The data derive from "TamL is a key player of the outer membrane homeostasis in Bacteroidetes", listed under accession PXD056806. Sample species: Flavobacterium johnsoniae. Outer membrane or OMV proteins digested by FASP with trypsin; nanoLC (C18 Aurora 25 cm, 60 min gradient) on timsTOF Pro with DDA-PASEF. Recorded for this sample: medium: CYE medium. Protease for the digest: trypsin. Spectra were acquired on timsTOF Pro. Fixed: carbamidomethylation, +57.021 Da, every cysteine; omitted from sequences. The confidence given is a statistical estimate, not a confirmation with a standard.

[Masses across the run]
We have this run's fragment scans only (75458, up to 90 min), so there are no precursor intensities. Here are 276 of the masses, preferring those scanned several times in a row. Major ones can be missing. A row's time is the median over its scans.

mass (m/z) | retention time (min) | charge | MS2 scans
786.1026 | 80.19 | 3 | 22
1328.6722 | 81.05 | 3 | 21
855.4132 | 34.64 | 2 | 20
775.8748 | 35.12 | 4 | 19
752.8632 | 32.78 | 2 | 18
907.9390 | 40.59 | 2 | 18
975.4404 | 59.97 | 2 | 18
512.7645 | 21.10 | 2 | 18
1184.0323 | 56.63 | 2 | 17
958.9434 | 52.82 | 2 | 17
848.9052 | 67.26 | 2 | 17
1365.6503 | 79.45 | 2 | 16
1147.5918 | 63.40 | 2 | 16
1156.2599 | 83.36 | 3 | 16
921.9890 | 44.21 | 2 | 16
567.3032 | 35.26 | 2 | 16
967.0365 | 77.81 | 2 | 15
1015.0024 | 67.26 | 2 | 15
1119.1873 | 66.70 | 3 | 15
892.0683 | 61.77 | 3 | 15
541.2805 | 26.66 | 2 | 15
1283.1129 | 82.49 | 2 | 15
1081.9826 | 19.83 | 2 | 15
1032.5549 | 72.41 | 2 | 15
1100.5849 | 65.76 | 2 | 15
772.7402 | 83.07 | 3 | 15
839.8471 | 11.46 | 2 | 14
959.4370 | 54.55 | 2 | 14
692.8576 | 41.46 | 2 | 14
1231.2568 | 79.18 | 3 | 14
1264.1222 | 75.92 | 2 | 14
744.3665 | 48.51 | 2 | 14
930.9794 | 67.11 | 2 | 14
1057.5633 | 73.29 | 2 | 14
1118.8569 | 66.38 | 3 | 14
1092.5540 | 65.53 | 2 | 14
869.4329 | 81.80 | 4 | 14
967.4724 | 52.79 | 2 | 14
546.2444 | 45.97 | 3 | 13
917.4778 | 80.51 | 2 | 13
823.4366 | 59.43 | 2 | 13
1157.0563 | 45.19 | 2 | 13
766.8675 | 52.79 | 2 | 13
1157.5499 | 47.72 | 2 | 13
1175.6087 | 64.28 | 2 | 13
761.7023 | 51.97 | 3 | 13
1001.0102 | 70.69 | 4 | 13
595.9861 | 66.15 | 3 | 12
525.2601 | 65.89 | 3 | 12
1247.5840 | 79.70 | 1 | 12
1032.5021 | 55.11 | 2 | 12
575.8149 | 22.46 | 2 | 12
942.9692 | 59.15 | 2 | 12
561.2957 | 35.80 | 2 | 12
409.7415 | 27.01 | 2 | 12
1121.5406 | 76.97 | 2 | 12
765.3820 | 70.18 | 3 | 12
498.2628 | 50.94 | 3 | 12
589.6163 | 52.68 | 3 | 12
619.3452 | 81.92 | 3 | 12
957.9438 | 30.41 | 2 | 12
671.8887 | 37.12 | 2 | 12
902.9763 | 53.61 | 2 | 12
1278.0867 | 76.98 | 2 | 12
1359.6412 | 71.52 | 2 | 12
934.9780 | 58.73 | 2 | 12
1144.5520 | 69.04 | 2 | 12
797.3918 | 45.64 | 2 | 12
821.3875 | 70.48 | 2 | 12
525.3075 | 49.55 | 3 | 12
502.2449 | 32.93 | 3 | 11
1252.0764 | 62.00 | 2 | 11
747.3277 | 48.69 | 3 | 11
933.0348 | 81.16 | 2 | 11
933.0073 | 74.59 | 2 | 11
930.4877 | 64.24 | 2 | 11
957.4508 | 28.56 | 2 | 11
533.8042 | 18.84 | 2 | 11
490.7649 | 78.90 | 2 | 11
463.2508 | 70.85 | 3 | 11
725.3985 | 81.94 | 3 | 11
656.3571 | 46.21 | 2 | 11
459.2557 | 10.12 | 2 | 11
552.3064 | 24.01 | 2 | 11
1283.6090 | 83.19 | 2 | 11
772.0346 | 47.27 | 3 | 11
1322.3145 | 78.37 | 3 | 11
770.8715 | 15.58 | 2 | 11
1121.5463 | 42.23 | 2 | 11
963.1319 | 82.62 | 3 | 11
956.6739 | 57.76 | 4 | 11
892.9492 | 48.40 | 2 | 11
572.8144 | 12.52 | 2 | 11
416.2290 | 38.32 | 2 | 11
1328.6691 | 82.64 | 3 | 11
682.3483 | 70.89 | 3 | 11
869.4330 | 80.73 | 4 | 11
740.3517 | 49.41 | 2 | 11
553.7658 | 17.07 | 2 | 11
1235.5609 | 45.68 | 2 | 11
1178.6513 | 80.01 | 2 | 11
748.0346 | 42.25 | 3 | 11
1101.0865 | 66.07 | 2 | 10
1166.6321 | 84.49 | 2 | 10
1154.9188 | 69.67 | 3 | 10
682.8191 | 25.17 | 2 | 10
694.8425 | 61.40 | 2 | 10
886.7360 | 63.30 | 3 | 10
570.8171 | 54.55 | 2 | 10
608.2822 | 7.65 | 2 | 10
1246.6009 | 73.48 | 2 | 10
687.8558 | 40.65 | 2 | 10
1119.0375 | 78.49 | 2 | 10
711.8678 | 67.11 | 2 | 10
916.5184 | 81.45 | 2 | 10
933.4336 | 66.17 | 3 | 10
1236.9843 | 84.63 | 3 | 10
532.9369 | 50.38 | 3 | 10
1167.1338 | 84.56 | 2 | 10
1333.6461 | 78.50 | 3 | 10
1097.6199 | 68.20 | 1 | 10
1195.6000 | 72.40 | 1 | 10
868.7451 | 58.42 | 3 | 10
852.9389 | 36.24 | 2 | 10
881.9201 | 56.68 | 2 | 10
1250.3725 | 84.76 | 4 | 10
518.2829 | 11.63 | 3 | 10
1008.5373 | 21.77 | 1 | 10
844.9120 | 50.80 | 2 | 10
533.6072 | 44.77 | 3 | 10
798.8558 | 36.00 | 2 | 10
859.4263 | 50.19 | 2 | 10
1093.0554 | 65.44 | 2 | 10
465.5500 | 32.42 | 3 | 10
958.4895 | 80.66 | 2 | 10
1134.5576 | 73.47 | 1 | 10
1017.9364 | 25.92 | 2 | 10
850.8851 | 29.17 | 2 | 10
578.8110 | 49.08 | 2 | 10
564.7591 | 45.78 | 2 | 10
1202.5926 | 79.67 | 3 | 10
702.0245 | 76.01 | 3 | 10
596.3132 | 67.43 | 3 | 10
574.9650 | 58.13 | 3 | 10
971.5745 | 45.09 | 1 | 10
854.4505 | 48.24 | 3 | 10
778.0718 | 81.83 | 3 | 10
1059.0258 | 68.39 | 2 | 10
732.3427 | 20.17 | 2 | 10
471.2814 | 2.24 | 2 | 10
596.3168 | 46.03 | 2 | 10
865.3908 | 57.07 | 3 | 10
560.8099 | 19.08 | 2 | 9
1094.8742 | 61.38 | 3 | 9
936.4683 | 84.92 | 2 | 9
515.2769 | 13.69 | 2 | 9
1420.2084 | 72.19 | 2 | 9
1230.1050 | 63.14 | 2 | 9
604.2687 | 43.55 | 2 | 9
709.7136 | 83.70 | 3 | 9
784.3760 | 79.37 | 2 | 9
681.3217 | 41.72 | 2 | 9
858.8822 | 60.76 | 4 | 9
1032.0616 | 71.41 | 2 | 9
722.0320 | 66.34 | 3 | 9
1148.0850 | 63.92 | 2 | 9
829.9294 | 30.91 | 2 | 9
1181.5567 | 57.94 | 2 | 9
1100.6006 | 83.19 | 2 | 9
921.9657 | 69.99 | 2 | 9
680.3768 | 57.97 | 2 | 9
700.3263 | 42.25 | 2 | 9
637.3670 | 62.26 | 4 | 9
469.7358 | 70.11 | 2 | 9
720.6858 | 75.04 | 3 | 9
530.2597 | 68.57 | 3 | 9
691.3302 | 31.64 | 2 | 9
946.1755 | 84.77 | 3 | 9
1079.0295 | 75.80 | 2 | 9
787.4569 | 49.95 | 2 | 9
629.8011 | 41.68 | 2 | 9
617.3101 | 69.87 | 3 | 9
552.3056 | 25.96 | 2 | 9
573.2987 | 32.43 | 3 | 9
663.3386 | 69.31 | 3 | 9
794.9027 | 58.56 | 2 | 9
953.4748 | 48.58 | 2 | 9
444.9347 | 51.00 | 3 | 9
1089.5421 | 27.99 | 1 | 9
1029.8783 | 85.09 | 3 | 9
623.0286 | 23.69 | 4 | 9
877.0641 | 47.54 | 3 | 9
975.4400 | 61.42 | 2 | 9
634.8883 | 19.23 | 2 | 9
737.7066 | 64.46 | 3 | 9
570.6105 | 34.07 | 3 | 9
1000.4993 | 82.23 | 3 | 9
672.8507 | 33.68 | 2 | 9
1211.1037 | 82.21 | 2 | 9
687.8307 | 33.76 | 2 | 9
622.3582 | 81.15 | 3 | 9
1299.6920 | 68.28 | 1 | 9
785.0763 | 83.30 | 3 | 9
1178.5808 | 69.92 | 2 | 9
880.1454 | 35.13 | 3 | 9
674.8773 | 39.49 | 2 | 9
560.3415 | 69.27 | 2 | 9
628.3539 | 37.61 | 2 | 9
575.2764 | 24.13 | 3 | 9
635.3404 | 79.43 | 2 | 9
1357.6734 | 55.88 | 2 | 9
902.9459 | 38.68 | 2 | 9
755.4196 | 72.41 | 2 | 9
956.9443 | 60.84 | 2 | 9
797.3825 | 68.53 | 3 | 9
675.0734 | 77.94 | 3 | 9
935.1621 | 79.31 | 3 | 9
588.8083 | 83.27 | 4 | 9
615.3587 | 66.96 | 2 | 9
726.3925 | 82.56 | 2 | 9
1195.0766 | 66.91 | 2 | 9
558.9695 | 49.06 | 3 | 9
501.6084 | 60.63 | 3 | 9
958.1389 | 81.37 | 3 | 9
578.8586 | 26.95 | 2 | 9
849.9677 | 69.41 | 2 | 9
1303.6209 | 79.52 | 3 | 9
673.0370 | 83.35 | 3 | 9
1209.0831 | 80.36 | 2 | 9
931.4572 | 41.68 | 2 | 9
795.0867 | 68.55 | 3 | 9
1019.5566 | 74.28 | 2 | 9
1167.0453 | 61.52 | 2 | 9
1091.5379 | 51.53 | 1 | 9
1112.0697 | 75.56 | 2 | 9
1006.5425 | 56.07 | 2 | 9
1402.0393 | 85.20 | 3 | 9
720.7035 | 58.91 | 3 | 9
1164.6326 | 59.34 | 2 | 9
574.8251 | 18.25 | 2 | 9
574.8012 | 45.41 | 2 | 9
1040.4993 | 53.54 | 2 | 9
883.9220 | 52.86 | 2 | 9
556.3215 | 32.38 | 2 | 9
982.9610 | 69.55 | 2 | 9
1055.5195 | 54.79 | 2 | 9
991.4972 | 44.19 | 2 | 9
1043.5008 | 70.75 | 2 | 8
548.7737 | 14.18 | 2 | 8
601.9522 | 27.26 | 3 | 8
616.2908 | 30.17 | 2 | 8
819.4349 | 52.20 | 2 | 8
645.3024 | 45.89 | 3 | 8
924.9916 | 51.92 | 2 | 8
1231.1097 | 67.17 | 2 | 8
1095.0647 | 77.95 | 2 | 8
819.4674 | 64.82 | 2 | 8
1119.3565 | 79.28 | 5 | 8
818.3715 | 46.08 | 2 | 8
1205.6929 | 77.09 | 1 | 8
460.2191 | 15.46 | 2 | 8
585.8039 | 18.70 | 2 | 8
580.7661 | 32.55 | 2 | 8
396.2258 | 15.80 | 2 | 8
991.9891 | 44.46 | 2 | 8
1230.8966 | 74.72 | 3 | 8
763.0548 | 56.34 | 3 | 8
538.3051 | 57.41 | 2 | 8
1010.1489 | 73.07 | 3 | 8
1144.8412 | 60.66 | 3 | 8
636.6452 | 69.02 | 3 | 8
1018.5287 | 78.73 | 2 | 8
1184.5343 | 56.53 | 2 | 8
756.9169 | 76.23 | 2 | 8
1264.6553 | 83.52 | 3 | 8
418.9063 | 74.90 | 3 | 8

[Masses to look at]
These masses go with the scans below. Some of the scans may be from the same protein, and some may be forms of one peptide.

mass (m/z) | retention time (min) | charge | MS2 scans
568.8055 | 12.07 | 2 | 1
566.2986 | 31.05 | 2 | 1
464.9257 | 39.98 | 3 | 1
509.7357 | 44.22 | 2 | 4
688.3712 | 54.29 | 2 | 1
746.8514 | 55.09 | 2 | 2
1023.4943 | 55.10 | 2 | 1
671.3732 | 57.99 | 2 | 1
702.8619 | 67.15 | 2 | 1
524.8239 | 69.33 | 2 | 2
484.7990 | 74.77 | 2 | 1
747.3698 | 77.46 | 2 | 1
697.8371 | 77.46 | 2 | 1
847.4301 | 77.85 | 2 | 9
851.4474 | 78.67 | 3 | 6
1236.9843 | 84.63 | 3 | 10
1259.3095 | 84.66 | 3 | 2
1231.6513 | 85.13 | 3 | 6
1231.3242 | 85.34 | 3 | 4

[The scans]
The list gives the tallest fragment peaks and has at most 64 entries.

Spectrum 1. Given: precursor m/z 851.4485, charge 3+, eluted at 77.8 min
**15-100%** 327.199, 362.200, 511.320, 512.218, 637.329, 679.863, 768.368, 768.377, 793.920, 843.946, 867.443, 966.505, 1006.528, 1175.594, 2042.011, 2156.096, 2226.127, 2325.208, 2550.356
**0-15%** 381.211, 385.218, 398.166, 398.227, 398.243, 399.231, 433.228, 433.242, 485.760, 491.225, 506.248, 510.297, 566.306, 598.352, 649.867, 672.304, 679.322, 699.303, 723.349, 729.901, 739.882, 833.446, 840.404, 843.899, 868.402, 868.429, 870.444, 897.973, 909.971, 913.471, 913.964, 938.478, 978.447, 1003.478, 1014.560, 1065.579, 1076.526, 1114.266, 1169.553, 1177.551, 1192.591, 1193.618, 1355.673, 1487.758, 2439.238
Putative IDs: {"INVALSESTSKLDEVVVMGFASQK": "99%"}
Fragment matches: y6 at 637.33; y19 at 2042.01; y21 at 2226.13; y22 at 2325.21; y7 at 768.37; y9 at 966.51; b5 at 511.32; b15^2+ at 793.92; y8 at 867.44; y3 at 362.20; b13^2+ at 679.86; b3 at 327.20; y23 at 2439.24; b14 at 1487.76; b6 at 598.35; b4-17 at 381.21; b4 at 398.24; y10 at 1065.58; y4 at 433.24; y17^2+ at 913.47

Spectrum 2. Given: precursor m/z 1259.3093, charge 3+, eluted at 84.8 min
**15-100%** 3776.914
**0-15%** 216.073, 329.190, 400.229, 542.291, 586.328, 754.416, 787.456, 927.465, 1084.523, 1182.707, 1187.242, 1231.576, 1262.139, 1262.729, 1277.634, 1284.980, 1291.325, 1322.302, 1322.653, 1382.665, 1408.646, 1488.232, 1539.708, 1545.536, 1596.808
Putative IDs: {"GKADGIPIPGVTVLIQGTSNGTTTDFDGNYSISVAPGR": "60%"}
Fragment matches: y3 at 329.19; b6 at 542.29; y6 at 586.33; y13 at 1382.67; y4 at 400.23

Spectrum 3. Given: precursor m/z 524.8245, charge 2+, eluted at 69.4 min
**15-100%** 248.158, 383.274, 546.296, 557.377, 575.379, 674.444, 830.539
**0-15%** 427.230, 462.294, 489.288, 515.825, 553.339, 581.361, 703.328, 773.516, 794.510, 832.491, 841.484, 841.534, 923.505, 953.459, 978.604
Putative IDs: {"AFGVVLITTK": "99%"}
Fragment matches: y6 at 674.44; y8 at 830.54; y5 at 575.38; p-18^2+ at 515.83; y7 at 773.52; y4 at 462.29

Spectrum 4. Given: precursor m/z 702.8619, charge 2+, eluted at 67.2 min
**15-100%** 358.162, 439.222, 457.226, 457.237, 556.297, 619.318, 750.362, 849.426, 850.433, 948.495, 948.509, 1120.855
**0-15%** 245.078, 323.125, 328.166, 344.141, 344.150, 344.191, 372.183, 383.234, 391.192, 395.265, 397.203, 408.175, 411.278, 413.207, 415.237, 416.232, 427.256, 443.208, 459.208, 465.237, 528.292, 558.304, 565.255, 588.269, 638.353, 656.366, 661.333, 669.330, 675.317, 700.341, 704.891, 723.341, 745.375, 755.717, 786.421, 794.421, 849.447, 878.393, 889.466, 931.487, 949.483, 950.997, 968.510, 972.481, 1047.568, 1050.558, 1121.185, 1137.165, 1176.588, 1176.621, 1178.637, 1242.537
Putative IDs: {"LDEVVVMGFAS(-h2o)QK": "85%"}
Fragment matches: b3 at 358.16; y9 at 948.50; y7 at 750.36; y6 at 619.32; y8 at 849.43; b5 at 556.30; b4 at 457.23; b4-18 at 439.22; y10 at 1047.57; y4 at 415.24; int DE at 245.08; y3 at 344.19; b9-18 at 972.48; int EVVV at 427.26; y11 at 1176.62; b7 at 786.42; y9-17 at 931.49

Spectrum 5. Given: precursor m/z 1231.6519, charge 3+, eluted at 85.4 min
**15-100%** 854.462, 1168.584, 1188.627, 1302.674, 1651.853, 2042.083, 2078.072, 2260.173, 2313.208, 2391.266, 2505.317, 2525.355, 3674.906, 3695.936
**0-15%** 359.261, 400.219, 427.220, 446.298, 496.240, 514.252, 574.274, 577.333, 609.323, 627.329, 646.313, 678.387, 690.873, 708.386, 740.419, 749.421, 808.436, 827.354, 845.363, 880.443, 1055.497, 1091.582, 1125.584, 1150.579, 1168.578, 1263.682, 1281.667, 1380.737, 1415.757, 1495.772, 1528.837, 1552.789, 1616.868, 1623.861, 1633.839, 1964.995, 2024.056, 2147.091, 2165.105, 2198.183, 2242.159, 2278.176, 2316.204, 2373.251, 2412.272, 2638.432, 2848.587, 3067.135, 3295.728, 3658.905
Putative IDs: {"GAGTIN(deam)GSDAPLILVDGVPTDLSLINPNDIATMSVLK": "90%"}
Fragment matches: y19 at 2042.08; b25 at 2391.27; y11 at 1188.63; y12 at 1302.67; b18 at 1651.85; b24-18 at 2260.17; b13 at 1168.58; y24 at 2525.36; b22 at 2078.07; y22 at 2313.21; b26 at 2505.32; b10 at 845.36; b14 at 1281.67; y13 at 1415.76; b17 at 1552.79; b24 at 2278.18; y23 at 2412.27; y4 at 446.30; b15 at 1380.74; y19-18 at 2024.06; y21 at 2198.18; b23 at 2165.11; b23-18 at 2147.09; y7 at 749.42; y14 at 1528.84; y6 at 678.39; int PTDL at 427.22; b12 at 1055.50; y27 at 2848.59; b10-18 at 827.35; b5 at 400.22; y13^2+ at 708.39; y5 at 577.33; y10 at 1091.58; b16 at 1495.77; b13-18 at 1150.58; int PTDLS at 514.25; a18 at 1623.86; y15^2+ at 808.44; b21 at 1965.00; y25 at 2638.43; y3 at 359.26; b18-18 at 1633.84; b25-18 at 2373.25

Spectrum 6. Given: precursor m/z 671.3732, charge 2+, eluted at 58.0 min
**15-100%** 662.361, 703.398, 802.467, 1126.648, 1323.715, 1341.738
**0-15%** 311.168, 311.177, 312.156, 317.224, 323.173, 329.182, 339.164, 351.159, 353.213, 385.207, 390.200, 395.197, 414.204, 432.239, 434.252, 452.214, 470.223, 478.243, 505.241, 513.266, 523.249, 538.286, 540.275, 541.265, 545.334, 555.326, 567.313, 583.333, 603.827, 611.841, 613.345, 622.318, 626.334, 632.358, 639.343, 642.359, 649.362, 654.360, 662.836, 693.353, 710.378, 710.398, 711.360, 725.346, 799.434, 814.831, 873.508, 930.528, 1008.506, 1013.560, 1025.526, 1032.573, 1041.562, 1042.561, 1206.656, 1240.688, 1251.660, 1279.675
Putative IDs: {"TNLT(-h2o)GAVASIDVAK": "90%"}
Fragment matches: p at 1341.74; y12 at 1126.65; p-18^2+ at 662.36; y7 at 703.40; y8 at 802.47; y10 at 930.53; y3 at 317.22; b6-17 at 523.25; y6 at 632.36; y13 at 1240.69; b3-17 at 312.16; y11 at 1013.56; y9 at 873.51; b3-18 at 311.17; b11 at 1025.53; b5-17 at 452.21; b6 at 540.28; b8 at 710.38; y4 at 432.24; b7-17 at 622.32; b7 at 639.34; b4-17 at 395.20; b11-17 at 1008.51; b3 at 329.18; b8-17 at 693.35; y5 at 545.33; y13-18^2+ at 611.84

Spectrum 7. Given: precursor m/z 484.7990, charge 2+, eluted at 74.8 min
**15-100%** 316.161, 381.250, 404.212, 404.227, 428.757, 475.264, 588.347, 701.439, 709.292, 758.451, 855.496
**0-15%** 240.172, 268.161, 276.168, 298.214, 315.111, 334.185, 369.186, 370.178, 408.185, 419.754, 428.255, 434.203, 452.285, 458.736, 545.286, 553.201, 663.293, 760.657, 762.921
Putative IDs: {"IPGLIAAGTR": "99%"}
Fragment matches: y8 at 758.45; y5 at 475.26; y6 at 588.35; y9 at 855.50; y7 at 701.44; b4 at 381.25; y3-17 at 316.16; y4 at 404.23; b3 at 268.16; a3 at 240.17; y2 at 276.17; int PGLIA at 452.29; y9^2+ at 428.26; int LIA at 298.21

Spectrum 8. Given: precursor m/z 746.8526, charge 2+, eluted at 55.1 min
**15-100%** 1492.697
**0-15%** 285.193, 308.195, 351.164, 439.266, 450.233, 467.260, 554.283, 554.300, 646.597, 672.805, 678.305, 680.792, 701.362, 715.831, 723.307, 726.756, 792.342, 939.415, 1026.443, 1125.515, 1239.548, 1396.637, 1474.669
Putative IDs: {"PGVNVSFNSGNMNR": "90%"}
Fragment matches: p at 1492.70; y9 at 1026.44; b5 at 467.26; y7 at 792.34; y10 at 1125.52; y8 at 939.42; y6 at 678.31; a5 at 439.27; y11 at 1239.55; b4-17 at 351.16; b7 at 701.36; b6 at 554.30; b5-17 at 450.23

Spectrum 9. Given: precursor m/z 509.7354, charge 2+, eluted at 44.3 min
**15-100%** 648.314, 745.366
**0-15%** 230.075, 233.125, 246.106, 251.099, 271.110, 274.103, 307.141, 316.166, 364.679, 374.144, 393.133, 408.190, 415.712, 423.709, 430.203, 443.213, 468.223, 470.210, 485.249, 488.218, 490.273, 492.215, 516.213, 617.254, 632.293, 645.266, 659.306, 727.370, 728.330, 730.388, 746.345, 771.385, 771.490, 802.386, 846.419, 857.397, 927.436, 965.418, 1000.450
Putative IDs: {"N(deam)GTPYFYR": "95%"}
Fragment matches: y5 at 745.37; y4 at 648.31; y3 at 485.25; y3-17 at 468.22; y6 at 846.42; int PYF at 408.19; b3 at 274.10; y7-18^2+ at 443.21; b5-18 at 516.21; a3 at 246.11; y5-17^2+ at 364.68; y6^2+ at 423.71

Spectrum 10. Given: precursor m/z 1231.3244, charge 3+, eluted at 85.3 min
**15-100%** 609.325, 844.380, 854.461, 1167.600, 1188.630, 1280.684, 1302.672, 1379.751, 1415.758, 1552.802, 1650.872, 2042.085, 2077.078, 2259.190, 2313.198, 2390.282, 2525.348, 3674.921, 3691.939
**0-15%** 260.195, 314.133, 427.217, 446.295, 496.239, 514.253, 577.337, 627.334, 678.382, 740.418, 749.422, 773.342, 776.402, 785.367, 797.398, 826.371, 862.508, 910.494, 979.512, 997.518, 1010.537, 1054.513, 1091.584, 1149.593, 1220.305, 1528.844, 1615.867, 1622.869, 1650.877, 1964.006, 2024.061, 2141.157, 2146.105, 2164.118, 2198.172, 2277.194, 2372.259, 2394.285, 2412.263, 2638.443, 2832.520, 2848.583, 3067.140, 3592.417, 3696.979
Compared with scan 5, the neutral mass is about 0.98 Da lighter. Shared peaks include that scan's y14, y19, y21, y22, y23, y24, y25 and y27. Shifted by that mass: that scan's b10 to 844.38, b12 to 1054.51, b13 to 1167.60, b14 to 1280.68, b15 to 1379.75.
Putative IDs: {"GAGTINGSDAPLILVDGVPTDLSLINPNDIATMSVLK": "99%"}
Fragment matches: y19 at 2042.09; y12 at 1302.67; y11 at 1188.63; b25 at 2390.28; b24-18 at 2259.19; b18 at 1650.87; p at 3691.94; b13 at 1167.60; y24 at 2525.35; b14 at 1280.68; b22 at 2077.08; b10 at 844.38; b15 at 1379.75; y22 at 2313.20; y13 at 1415.76; b23 at 2164.12; b24 at 2277.19; y6 at 678.38; y23 at 2412.26; y4 at 446.30; y21 at 2198.17; int PTDLS at 514.25; y7 at 749.42; int PTDL at 427.22; b23-18 at 2146.11; y19-18 at 2024.06; y14 at 1528.84; y15 at 1615.87; b12 at 1054.51; b25-18 at 2372.26; b13-18 at 1149.59; b9 at 773.34; int PTDLSL at 627.33; y5 at 577.34; y25 at 2638.44; y10 at 1091.58; y27 at 2848.58; b21 at 1964.01; b10-18 at 826.37; a18 at 1622.87; y20 at 2141.16; int PTD at 314.13; y2 at 260.20; y8 at 862.51

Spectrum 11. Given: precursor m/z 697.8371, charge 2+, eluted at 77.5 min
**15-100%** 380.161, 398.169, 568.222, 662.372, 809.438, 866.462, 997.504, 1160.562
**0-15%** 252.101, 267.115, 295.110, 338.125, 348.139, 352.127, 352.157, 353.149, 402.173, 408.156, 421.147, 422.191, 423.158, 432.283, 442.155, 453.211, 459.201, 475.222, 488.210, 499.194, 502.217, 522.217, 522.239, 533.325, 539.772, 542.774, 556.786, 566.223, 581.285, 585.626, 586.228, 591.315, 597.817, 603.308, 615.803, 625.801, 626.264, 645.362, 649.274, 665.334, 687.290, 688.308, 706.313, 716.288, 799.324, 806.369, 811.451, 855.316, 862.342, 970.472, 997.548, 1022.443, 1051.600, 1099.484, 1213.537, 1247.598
Putative IDs: {"FSYMGFETSVVK": "99%"}
Fragment matches: y8 at 866.46; y9 at 997.50; y10 at 1160.56; y6 at 662.37; b3 at 398.17; b3-18 at 380.16; y7 at 809.44; b5-18 at 568.22; y5 at 533.33; y11 at 1247.60; y4 at 432.28; int YM at 295.11; b5 at 586.23; b7 at 862.34; int YM-28 at 267.12

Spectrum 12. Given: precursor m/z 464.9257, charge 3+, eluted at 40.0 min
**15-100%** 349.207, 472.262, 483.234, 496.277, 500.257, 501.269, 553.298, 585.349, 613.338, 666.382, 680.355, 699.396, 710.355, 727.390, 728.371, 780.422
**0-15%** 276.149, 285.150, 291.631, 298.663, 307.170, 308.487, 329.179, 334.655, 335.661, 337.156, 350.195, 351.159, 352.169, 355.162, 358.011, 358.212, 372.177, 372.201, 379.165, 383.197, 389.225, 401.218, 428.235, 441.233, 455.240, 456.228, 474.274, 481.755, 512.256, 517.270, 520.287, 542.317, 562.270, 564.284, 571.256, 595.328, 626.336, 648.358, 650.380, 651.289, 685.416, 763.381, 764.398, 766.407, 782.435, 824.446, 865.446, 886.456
Putative IDs: {"QRTNINLGFTTK": "99%"}
Fragment matches: b4 at 500.26; y6 at 666.38; y5 at 553.30; b5 at 613.34; y4 at 496.28; b4-17 at 483.23; b6 at 727.39; a5 at 585.35; y3 at 349.21; a4 at 472.26; y7 at 780.42; b6-17 at 710.36; b5-17^2+ at 298.66; int TNI at 329.18; int RTN at 372.20; b5-18 at 595.33; b5^2+ at 307.17

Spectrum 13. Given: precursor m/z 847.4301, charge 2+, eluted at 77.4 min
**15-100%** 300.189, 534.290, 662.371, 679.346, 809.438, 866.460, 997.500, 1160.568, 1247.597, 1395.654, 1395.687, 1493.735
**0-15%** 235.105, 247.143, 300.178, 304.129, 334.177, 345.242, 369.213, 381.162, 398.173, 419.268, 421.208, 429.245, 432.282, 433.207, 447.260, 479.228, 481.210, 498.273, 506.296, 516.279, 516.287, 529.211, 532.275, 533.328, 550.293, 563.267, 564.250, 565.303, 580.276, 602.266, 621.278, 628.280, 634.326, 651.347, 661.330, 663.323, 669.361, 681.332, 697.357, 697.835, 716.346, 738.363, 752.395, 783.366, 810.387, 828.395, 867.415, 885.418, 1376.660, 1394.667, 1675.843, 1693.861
Relative to scan 11, this peptide measures about 299.19 Da heavier. The peaks in common include that scan's y4, y5, y6, y7, y8, y9, y10 and y11. Shifted by that mass: scan 11's b3 to 697.36 (b6 here), b5 to 885.42 (b8 here).
Putative IDs: {"SLVFSYMGFETSVVK": "99%"}
Fragment matches: y8 at 866.46; y9 at 997.50; y11 at 1247.60; y10 at 1160.57; b3 at 300.19; b6-18 at 679.35; y6 at 662.37; y7 at 809.44; b5 at 534.29; y13 at 1493.74; b4 at 447.26; y5 at 533.33; y12 at 1394.67; b7 at 828.40; y12^2+ at 697.84; y4 at 432.28; b7-18 at 810.39; a6 at 669.36; a5 at 506.30; b6 at 697.36; int FSY at 398.17; b5-18 at 516.28; y12-18 at 1376.66; b8 at 885.42; int FSYM at 529.21; int VF at 247.14; int VFS at 334.18; b8-18 at 867.42; b4-18 at 429.25; y13-18^2+ at 738.36

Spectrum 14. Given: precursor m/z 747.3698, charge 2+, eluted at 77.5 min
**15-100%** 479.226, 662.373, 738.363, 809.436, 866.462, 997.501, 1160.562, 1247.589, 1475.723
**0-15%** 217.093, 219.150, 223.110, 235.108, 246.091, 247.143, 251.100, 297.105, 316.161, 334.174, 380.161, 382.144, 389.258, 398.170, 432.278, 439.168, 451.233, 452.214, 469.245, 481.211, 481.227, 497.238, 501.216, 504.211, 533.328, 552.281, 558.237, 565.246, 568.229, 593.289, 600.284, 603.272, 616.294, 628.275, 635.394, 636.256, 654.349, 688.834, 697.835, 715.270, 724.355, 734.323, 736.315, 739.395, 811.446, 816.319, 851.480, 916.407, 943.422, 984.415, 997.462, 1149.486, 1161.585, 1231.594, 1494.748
Relative to scan 11, the neutral mass is about 99.07 Da heavier. The peaks in common include that scan's y4, y5, y6, y7, y8, y9, y10 and y11. Moved by the same mass: scan 11's b3 to 497.24 (b4 here).
Putative IDs: {"VFSYMGFETSVVK": "99%"}
Fragment matches: y8 at 866.46; y11 at 1247.59; y9 at 997.50; y6 at 662.37; y10 at 1160.56; b4-18 at 479.23; y7 at 809.44; p-18^2+ at 738.36; b2 at 247.14; b3-18 at 316.16; b3 at 334.17; int FS at 235.11; y4 at 432.28; b5 at 628.28; a2 at 219.15; int FSY-18 at 380.16; y5 at 533.33; a4 at 469.25; a5 at 600.28; int FSY at 398.17; y12^2+ at 697.84; int SY at 251.10; y12-18^2+ at 688.83; int SYM at 382.14; b4 at 497.24; b10 at 1149.49

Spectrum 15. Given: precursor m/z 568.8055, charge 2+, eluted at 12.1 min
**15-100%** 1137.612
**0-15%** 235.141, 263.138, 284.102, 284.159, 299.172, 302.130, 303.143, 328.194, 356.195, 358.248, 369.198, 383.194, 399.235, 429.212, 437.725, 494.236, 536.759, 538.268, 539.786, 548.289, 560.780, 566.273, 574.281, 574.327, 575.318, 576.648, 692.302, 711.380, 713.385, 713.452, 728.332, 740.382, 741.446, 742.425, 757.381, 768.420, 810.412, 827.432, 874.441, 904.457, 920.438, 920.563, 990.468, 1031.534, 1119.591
Putative IDs: none found

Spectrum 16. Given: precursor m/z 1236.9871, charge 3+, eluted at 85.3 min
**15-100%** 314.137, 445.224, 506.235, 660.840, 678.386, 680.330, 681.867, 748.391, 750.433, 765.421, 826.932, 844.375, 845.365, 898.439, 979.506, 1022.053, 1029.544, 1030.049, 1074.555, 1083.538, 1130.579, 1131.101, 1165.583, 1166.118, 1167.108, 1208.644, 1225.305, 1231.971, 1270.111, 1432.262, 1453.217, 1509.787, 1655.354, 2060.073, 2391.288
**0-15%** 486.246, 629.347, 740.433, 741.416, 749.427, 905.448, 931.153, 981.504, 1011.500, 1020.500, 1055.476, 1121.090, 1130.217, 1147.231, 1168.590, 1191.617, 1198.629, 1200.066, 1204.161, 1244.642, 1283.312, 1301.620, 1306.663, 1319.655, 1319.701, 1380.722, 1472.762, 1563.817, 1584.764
Putative IDs: no peptide assigned

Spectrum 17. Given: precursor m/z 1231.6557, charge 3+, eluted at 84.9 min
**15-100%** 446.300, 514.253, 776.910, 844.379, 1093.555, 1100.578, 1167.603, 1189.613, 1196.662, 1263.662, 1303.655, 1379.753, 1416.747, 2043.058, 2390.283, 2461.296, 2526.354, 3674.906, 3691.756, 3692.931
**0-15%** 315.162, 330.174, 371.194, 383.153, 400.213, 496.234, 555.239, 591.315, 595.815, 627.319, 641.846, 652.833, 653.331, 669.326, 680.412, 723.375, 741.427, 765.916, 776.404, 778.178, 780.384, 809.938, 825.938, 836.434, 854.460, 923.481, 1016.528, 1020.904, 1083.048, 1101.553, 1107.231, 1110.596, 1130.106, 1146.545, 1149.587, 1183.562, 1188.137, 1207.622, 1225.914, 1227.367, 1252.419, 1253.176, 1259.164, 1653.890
Against scan 10, this peptide measures about 0.99 Da heavier. Shared peaks include scan 10's b10, b13, b15, b25 and y4. Moved by the same mass: that scan's y11 to 1189.61, y12 to 1303.66, y13 to 1416.75, y19 to 2043.06, y24 to 2526.35.
Putative IDs: {"GAGTINGSDAPLILVDGVPTDLSLINPN(deam)DIATMSVLK": "75%"}
Fragment matches: y11 at 1189.61; b25 at 2390.28; y19 at 2043.06; b13 at 1167.60; y12 at 1303.66; p at 3692.93; b10 at 844.38; y4 at 446.30; b15 at 1379.75; b6 at 514.25; y24 at 2526.35; y13 at 1416.75; y24^2+ at 1263.66; int VDGV at 371.19; b13-18 at 1149.59; b5 at 400.21

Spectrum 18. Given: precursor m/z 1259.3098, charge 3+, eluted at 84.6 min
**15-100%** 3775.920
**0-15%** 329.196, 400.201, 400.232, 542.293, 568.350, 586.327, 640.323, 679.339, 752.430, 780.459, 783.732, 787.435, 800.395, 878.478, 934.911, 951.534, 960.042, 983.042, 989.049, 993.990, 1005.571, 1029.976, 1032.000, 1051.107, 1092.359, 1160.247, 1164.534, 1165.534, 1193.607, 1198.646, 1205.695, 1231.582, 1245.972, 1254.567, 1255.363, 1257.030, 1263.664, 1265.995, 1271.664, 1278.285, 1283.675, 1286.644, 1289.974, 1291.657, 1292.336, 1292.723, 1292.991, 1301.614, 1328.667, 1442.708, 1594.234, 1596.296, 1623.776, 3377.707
Putative IDs: {"GKADGIPIPGVTVLIQGTSNGTTTDFDGNYSISVAPGR": "90%"}
Fragment matches: p at 3775.92; b8 at 752.43; y3 at 329.20; y6 at 586.33; b6 at 542.29; b20^2+ at 960.04; b27^2+ at 1328.67; y4 at 400.23; b16^2+ at 780.46; b20-17^2+ at 951.53; y20^2+ at 1029.98; b13 at 1205.70; y23-17^2+ at 1164.53; b11 at 1005.57

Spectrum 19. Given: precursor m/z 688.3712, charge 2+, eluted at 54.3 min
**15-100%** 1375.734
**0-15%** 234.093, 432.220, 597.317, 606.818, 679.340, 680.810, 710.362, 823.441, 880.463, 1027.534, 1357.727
Putative IDs: {"(pyro)-QRTNINLGFTTK": "90%"}
Fragment matches: p at 1375.73; b6 at 710.36; b7 at 823.44; b8-17^2+ at 432.22; b9 at 1027.53; b8 at 880.46

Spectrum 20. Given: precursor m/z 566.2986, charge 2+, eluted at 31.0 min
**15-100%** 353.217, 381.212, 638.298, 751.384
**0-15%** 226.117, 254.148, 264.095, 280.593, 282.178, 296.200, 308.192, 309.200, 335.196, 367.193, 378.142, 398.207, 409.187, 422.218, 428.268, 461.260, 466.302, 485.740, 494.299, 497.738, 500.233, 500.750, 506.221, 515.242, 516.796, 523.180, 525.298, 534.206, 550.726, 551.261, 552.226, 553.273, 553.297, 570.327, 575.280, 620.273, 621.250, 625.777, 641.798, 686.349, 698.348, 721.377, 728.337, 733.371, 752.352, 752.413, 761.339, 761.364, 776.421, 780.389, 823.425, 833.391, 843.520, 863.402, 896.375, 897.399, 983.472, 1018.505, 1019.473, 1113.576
Putative IDs: {"IN(-nh3)VALSESTSK": "70%"}
Fragment matches: y7 at 751.38; y6 at 638.30; a4 at 353.22; b4 at 381.21; y10 at 1018.51; y5 at 551.26; y10-18^2+ at 500.75; a3 at 282.18; a5 at 466.30; y3 at 335.20; b5 at 494.30; b8-17 at 780.39; y4 at 422.22; y7-18^2+ at 367.19; y7-18 at 733.37

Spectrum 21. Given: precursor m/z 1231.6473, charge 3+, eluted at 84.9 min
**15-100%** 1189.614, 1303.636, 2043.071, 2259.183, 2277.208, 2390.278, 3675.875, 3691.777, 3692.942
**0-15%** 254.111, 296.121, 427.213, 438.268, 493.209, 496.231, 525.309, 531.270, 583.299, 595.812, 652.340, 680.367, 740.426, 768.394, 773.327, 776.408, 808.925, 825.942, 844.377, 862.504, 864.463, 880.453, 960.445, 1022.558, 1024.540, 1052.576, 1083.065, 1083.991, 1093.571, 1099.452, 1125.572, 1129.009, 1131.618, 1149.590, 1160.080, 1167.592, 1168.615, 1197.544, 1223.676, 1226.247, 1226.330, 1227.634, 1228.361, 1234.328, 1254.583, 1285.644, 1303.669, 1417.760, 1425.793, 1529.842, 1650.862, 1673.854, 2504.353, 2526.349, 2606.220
Putative IDs: {"GAGTINGSDAPLILVDGVPTDLSLINPN(deam)DIATMSVLK": "45%"}
Fragment matches: y11 at 1189.61; y19 at 2043.07; p at 3692.94; b25 at 2390.28; b24-18 at 2259.18; b24 at 2277.21; b13 at 1167.59; b26 at 2504.35; y24 at 2526.35; y12 at 1303.67; y8 at 862.50; b18 at 1650.86; b10 at 844.38; y15^2+ at 808.93; b13-18 at 1149.59; y12-18 at 1285.64; y14 at 1529.84; y12^2+ at 652.34

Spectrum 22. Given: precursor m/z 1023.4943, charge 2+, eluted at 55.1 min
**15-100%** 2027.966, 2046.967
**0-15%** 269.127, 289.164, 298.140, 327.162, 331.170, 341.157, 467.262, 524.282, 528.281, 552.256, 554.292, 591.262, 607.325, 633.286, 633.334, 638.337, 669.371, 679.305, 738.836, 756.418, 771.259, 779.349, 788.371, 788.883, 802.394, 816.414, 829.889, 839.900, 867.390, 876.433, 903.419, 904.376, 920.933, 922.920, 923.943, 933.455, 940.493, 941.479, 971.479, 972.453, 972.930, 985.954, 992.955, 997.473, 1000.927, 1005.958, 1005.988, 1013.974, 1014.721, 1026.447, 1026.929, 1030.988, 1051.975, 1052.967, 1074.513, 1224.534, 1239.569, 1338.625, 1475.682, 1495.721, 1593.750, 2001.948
Putative IDs: {"ALQGT(-h2o)TPGVNVSFNSGNMNR": "30%", "ALQGTT(-h2o)PGVNVSFNSGNMNR": "5%"}
Fragment matches for the leading candidate: b6 at 554.29; y15 at 1593.75; y5 at 591.26; y18-17^2+ at 922.92; y2 at 289.16; y17^2+ at 867.39; b16-17 at 1495.72; y14-17 at 1475.68; b7-18 at 633.33; y15-18^2+ at 788.37; y16-18^2+ at 829.89; y9 at 1026.45; y11 at 1239.57; y12 at 1338.63

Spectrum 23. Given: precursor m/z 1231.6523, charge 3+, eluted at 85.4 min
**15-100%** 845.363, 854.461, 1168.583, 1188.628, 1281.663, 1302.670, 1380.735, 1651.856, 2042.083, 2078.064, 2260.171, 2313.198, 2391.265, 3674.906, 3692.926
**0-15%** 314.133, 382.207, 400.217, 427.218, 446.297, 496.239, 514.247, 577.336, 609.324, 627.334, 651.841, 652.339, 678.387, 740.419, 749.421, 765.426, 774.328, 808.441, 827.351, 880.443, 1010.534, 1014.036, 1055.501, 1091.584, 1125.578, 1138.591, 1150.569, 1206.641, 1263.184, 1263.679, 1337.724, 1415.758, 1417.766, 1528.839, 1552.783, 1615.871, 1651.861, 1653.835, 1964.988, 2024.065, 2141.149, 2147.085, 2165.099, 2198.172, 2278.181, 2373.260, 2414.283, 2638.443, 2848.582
Same precursor as scan 5 and at about the same time. Recurring here: scan 5's y13, y14, y15^2+, y19, y21, y22, y25 and y27.
Putative IDs: {"GAGTIN(deam)GSDAPLILVDGVPTDLSLINPNDIATMSVLK": "90%"}
Fragment matches: y19 at 2042.08; b25 at 2391.27; y11 at 1188.63; y12 at 1302.67; b24-18 at 2260.17; p at 3692.93; b18 at 1651.86; b13 at 1168.58; y22 at 2313.20; b22 at 2078.06; b15 at 1380.74; b14 at 1281.66; b10 at 845.36; y13 at 1415.76; y4 at 446.30; b17 at 1552.78; b23-18 at 2147.09; b24 at 2278.18; y7 at 749.42; y24^2+ 13C at 1263.68; b23 at 2165.10; int PTDL at 427.22; int PTDLS at 514.25; y12^2+ 13C at 652.34; y14 at 1528.84; y12^2+ at 651.84; y19-18 at 2024.07; y21 at 2198.17; y10 at 1091.58; b12 at 1055.50; y24^2+ at 1263.18; b5 at 400.22; b13-18 at 1150.57; y15 at 1615.87; y15^2+ at 808.44; int PTDLSL at 627.33; y5 at 577.34; y6 at 678.39; y20 at 2141.15; y25 at 2638.44; y27 at 2848.58; b9 at 774.33; b5-18 at 382.21; b21 at 1964.99; b25-18 at 2373.26; int PTD at 314.13; y23^2+ at 1206.64; b10-18 at 827.35

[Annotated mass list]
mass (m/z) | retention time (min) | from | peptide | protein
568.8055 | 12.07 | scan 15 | unassigned | -
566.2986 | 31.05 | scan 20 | IN(-nh3)VALSESTSK (uncertain) | SusC-like TonB-dependent receptor (A5FAF5), if the peptide is right
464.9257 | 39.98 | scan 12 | QRTNINLGFTTK | SusC-like TonB-dependent receptor (A5FAF5)
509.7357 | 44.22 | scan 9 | N(deam)GTPYFYR | SusC-like TonB-dependent receptor (A5FAF5)
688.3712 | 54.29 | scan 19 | (pyro)-QRTNINLGFTTK | SusC-like TonB-dependent receptor (A5FAF5)
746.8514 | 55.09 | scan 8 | PGVNVSFNSGNMNR | SusC-like TonB-dependent receptor (A5FAF5)
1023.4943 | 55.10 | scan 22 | ALQGT(-h2o)TPGVNVSFNSGNMNR (only a guess) | SusC-like TonB-dependent receptor (A5FAF5), if the peptide is right
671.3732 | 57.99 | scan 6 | TNLT(-h2o)GAVASIDVAK | SusC-like TonB-dependent receptor (A5FAF5)
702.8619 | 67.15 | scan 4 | LDEVVVMGFAS(-h2o)QK | SusC-like TonB-dependent receptor (A5FAF5)
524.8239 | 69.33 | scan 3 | AFGVVLITTK | SusC-like TonB-dependent receptor (A5FAF5)
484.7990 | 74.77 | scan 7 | IPGLIAAGTR | SusC-like TonB-dependent receptor (A5FAF5)
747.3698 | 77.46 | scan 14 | VFSYMGFETSVVK | SusC-like TonB-dependent receptor (A5FAF5)
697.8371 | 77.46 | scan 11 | FSYMGFETSVVK | SusC-like TonB-dependent receptor (A5FAF5)
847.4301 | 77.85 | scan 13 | SLVFSYMGFETSVVK | SusC-like TonB-dependent receptor (A5FAF5)
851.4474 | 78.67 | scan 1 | INVALSESTSKLDEVVVMGFASQK | SusC-like TonB-dependent receptor (A5FAF5)
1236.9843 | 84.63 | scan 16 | unassigned | -
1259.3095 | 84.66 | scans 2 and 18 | GKADGIPIPGVTVLIQGTSNGTTTDFDGNYSISVAPGR | SusC-like TonB-dependent receptor (A5FAF5)
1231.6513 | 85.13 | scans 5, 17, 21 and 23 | GAGTIN(deam)GSDAPLILVDGVPTDLSLINPNDIATMSVLK | SusC-like TonB-dependent receptor (A5FAF5)
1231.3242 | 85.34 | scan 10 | GAGTINGSDAPLILVDGVPTDLSLINPNDIATMSVLK | SusC-like TonB-dependent receptor (A5FAF5)

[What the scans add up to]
- Scans 1, 3, 4, 5, 6, 7, 8, 9, 10, 11, 12, 13, 14, 18, 19 and 23: 13 peptides of SusC-like TonB-dependent receptor (Fjoh_4814, A5FAF5). These scans cover residues 30-82, 89-112, 114-127, 146-159, 167-203, 216-225, 260-269, 315-322 and 375-386 of its 1095 residues. Scans 2, 17, 20, 21 and 22 may belong here too.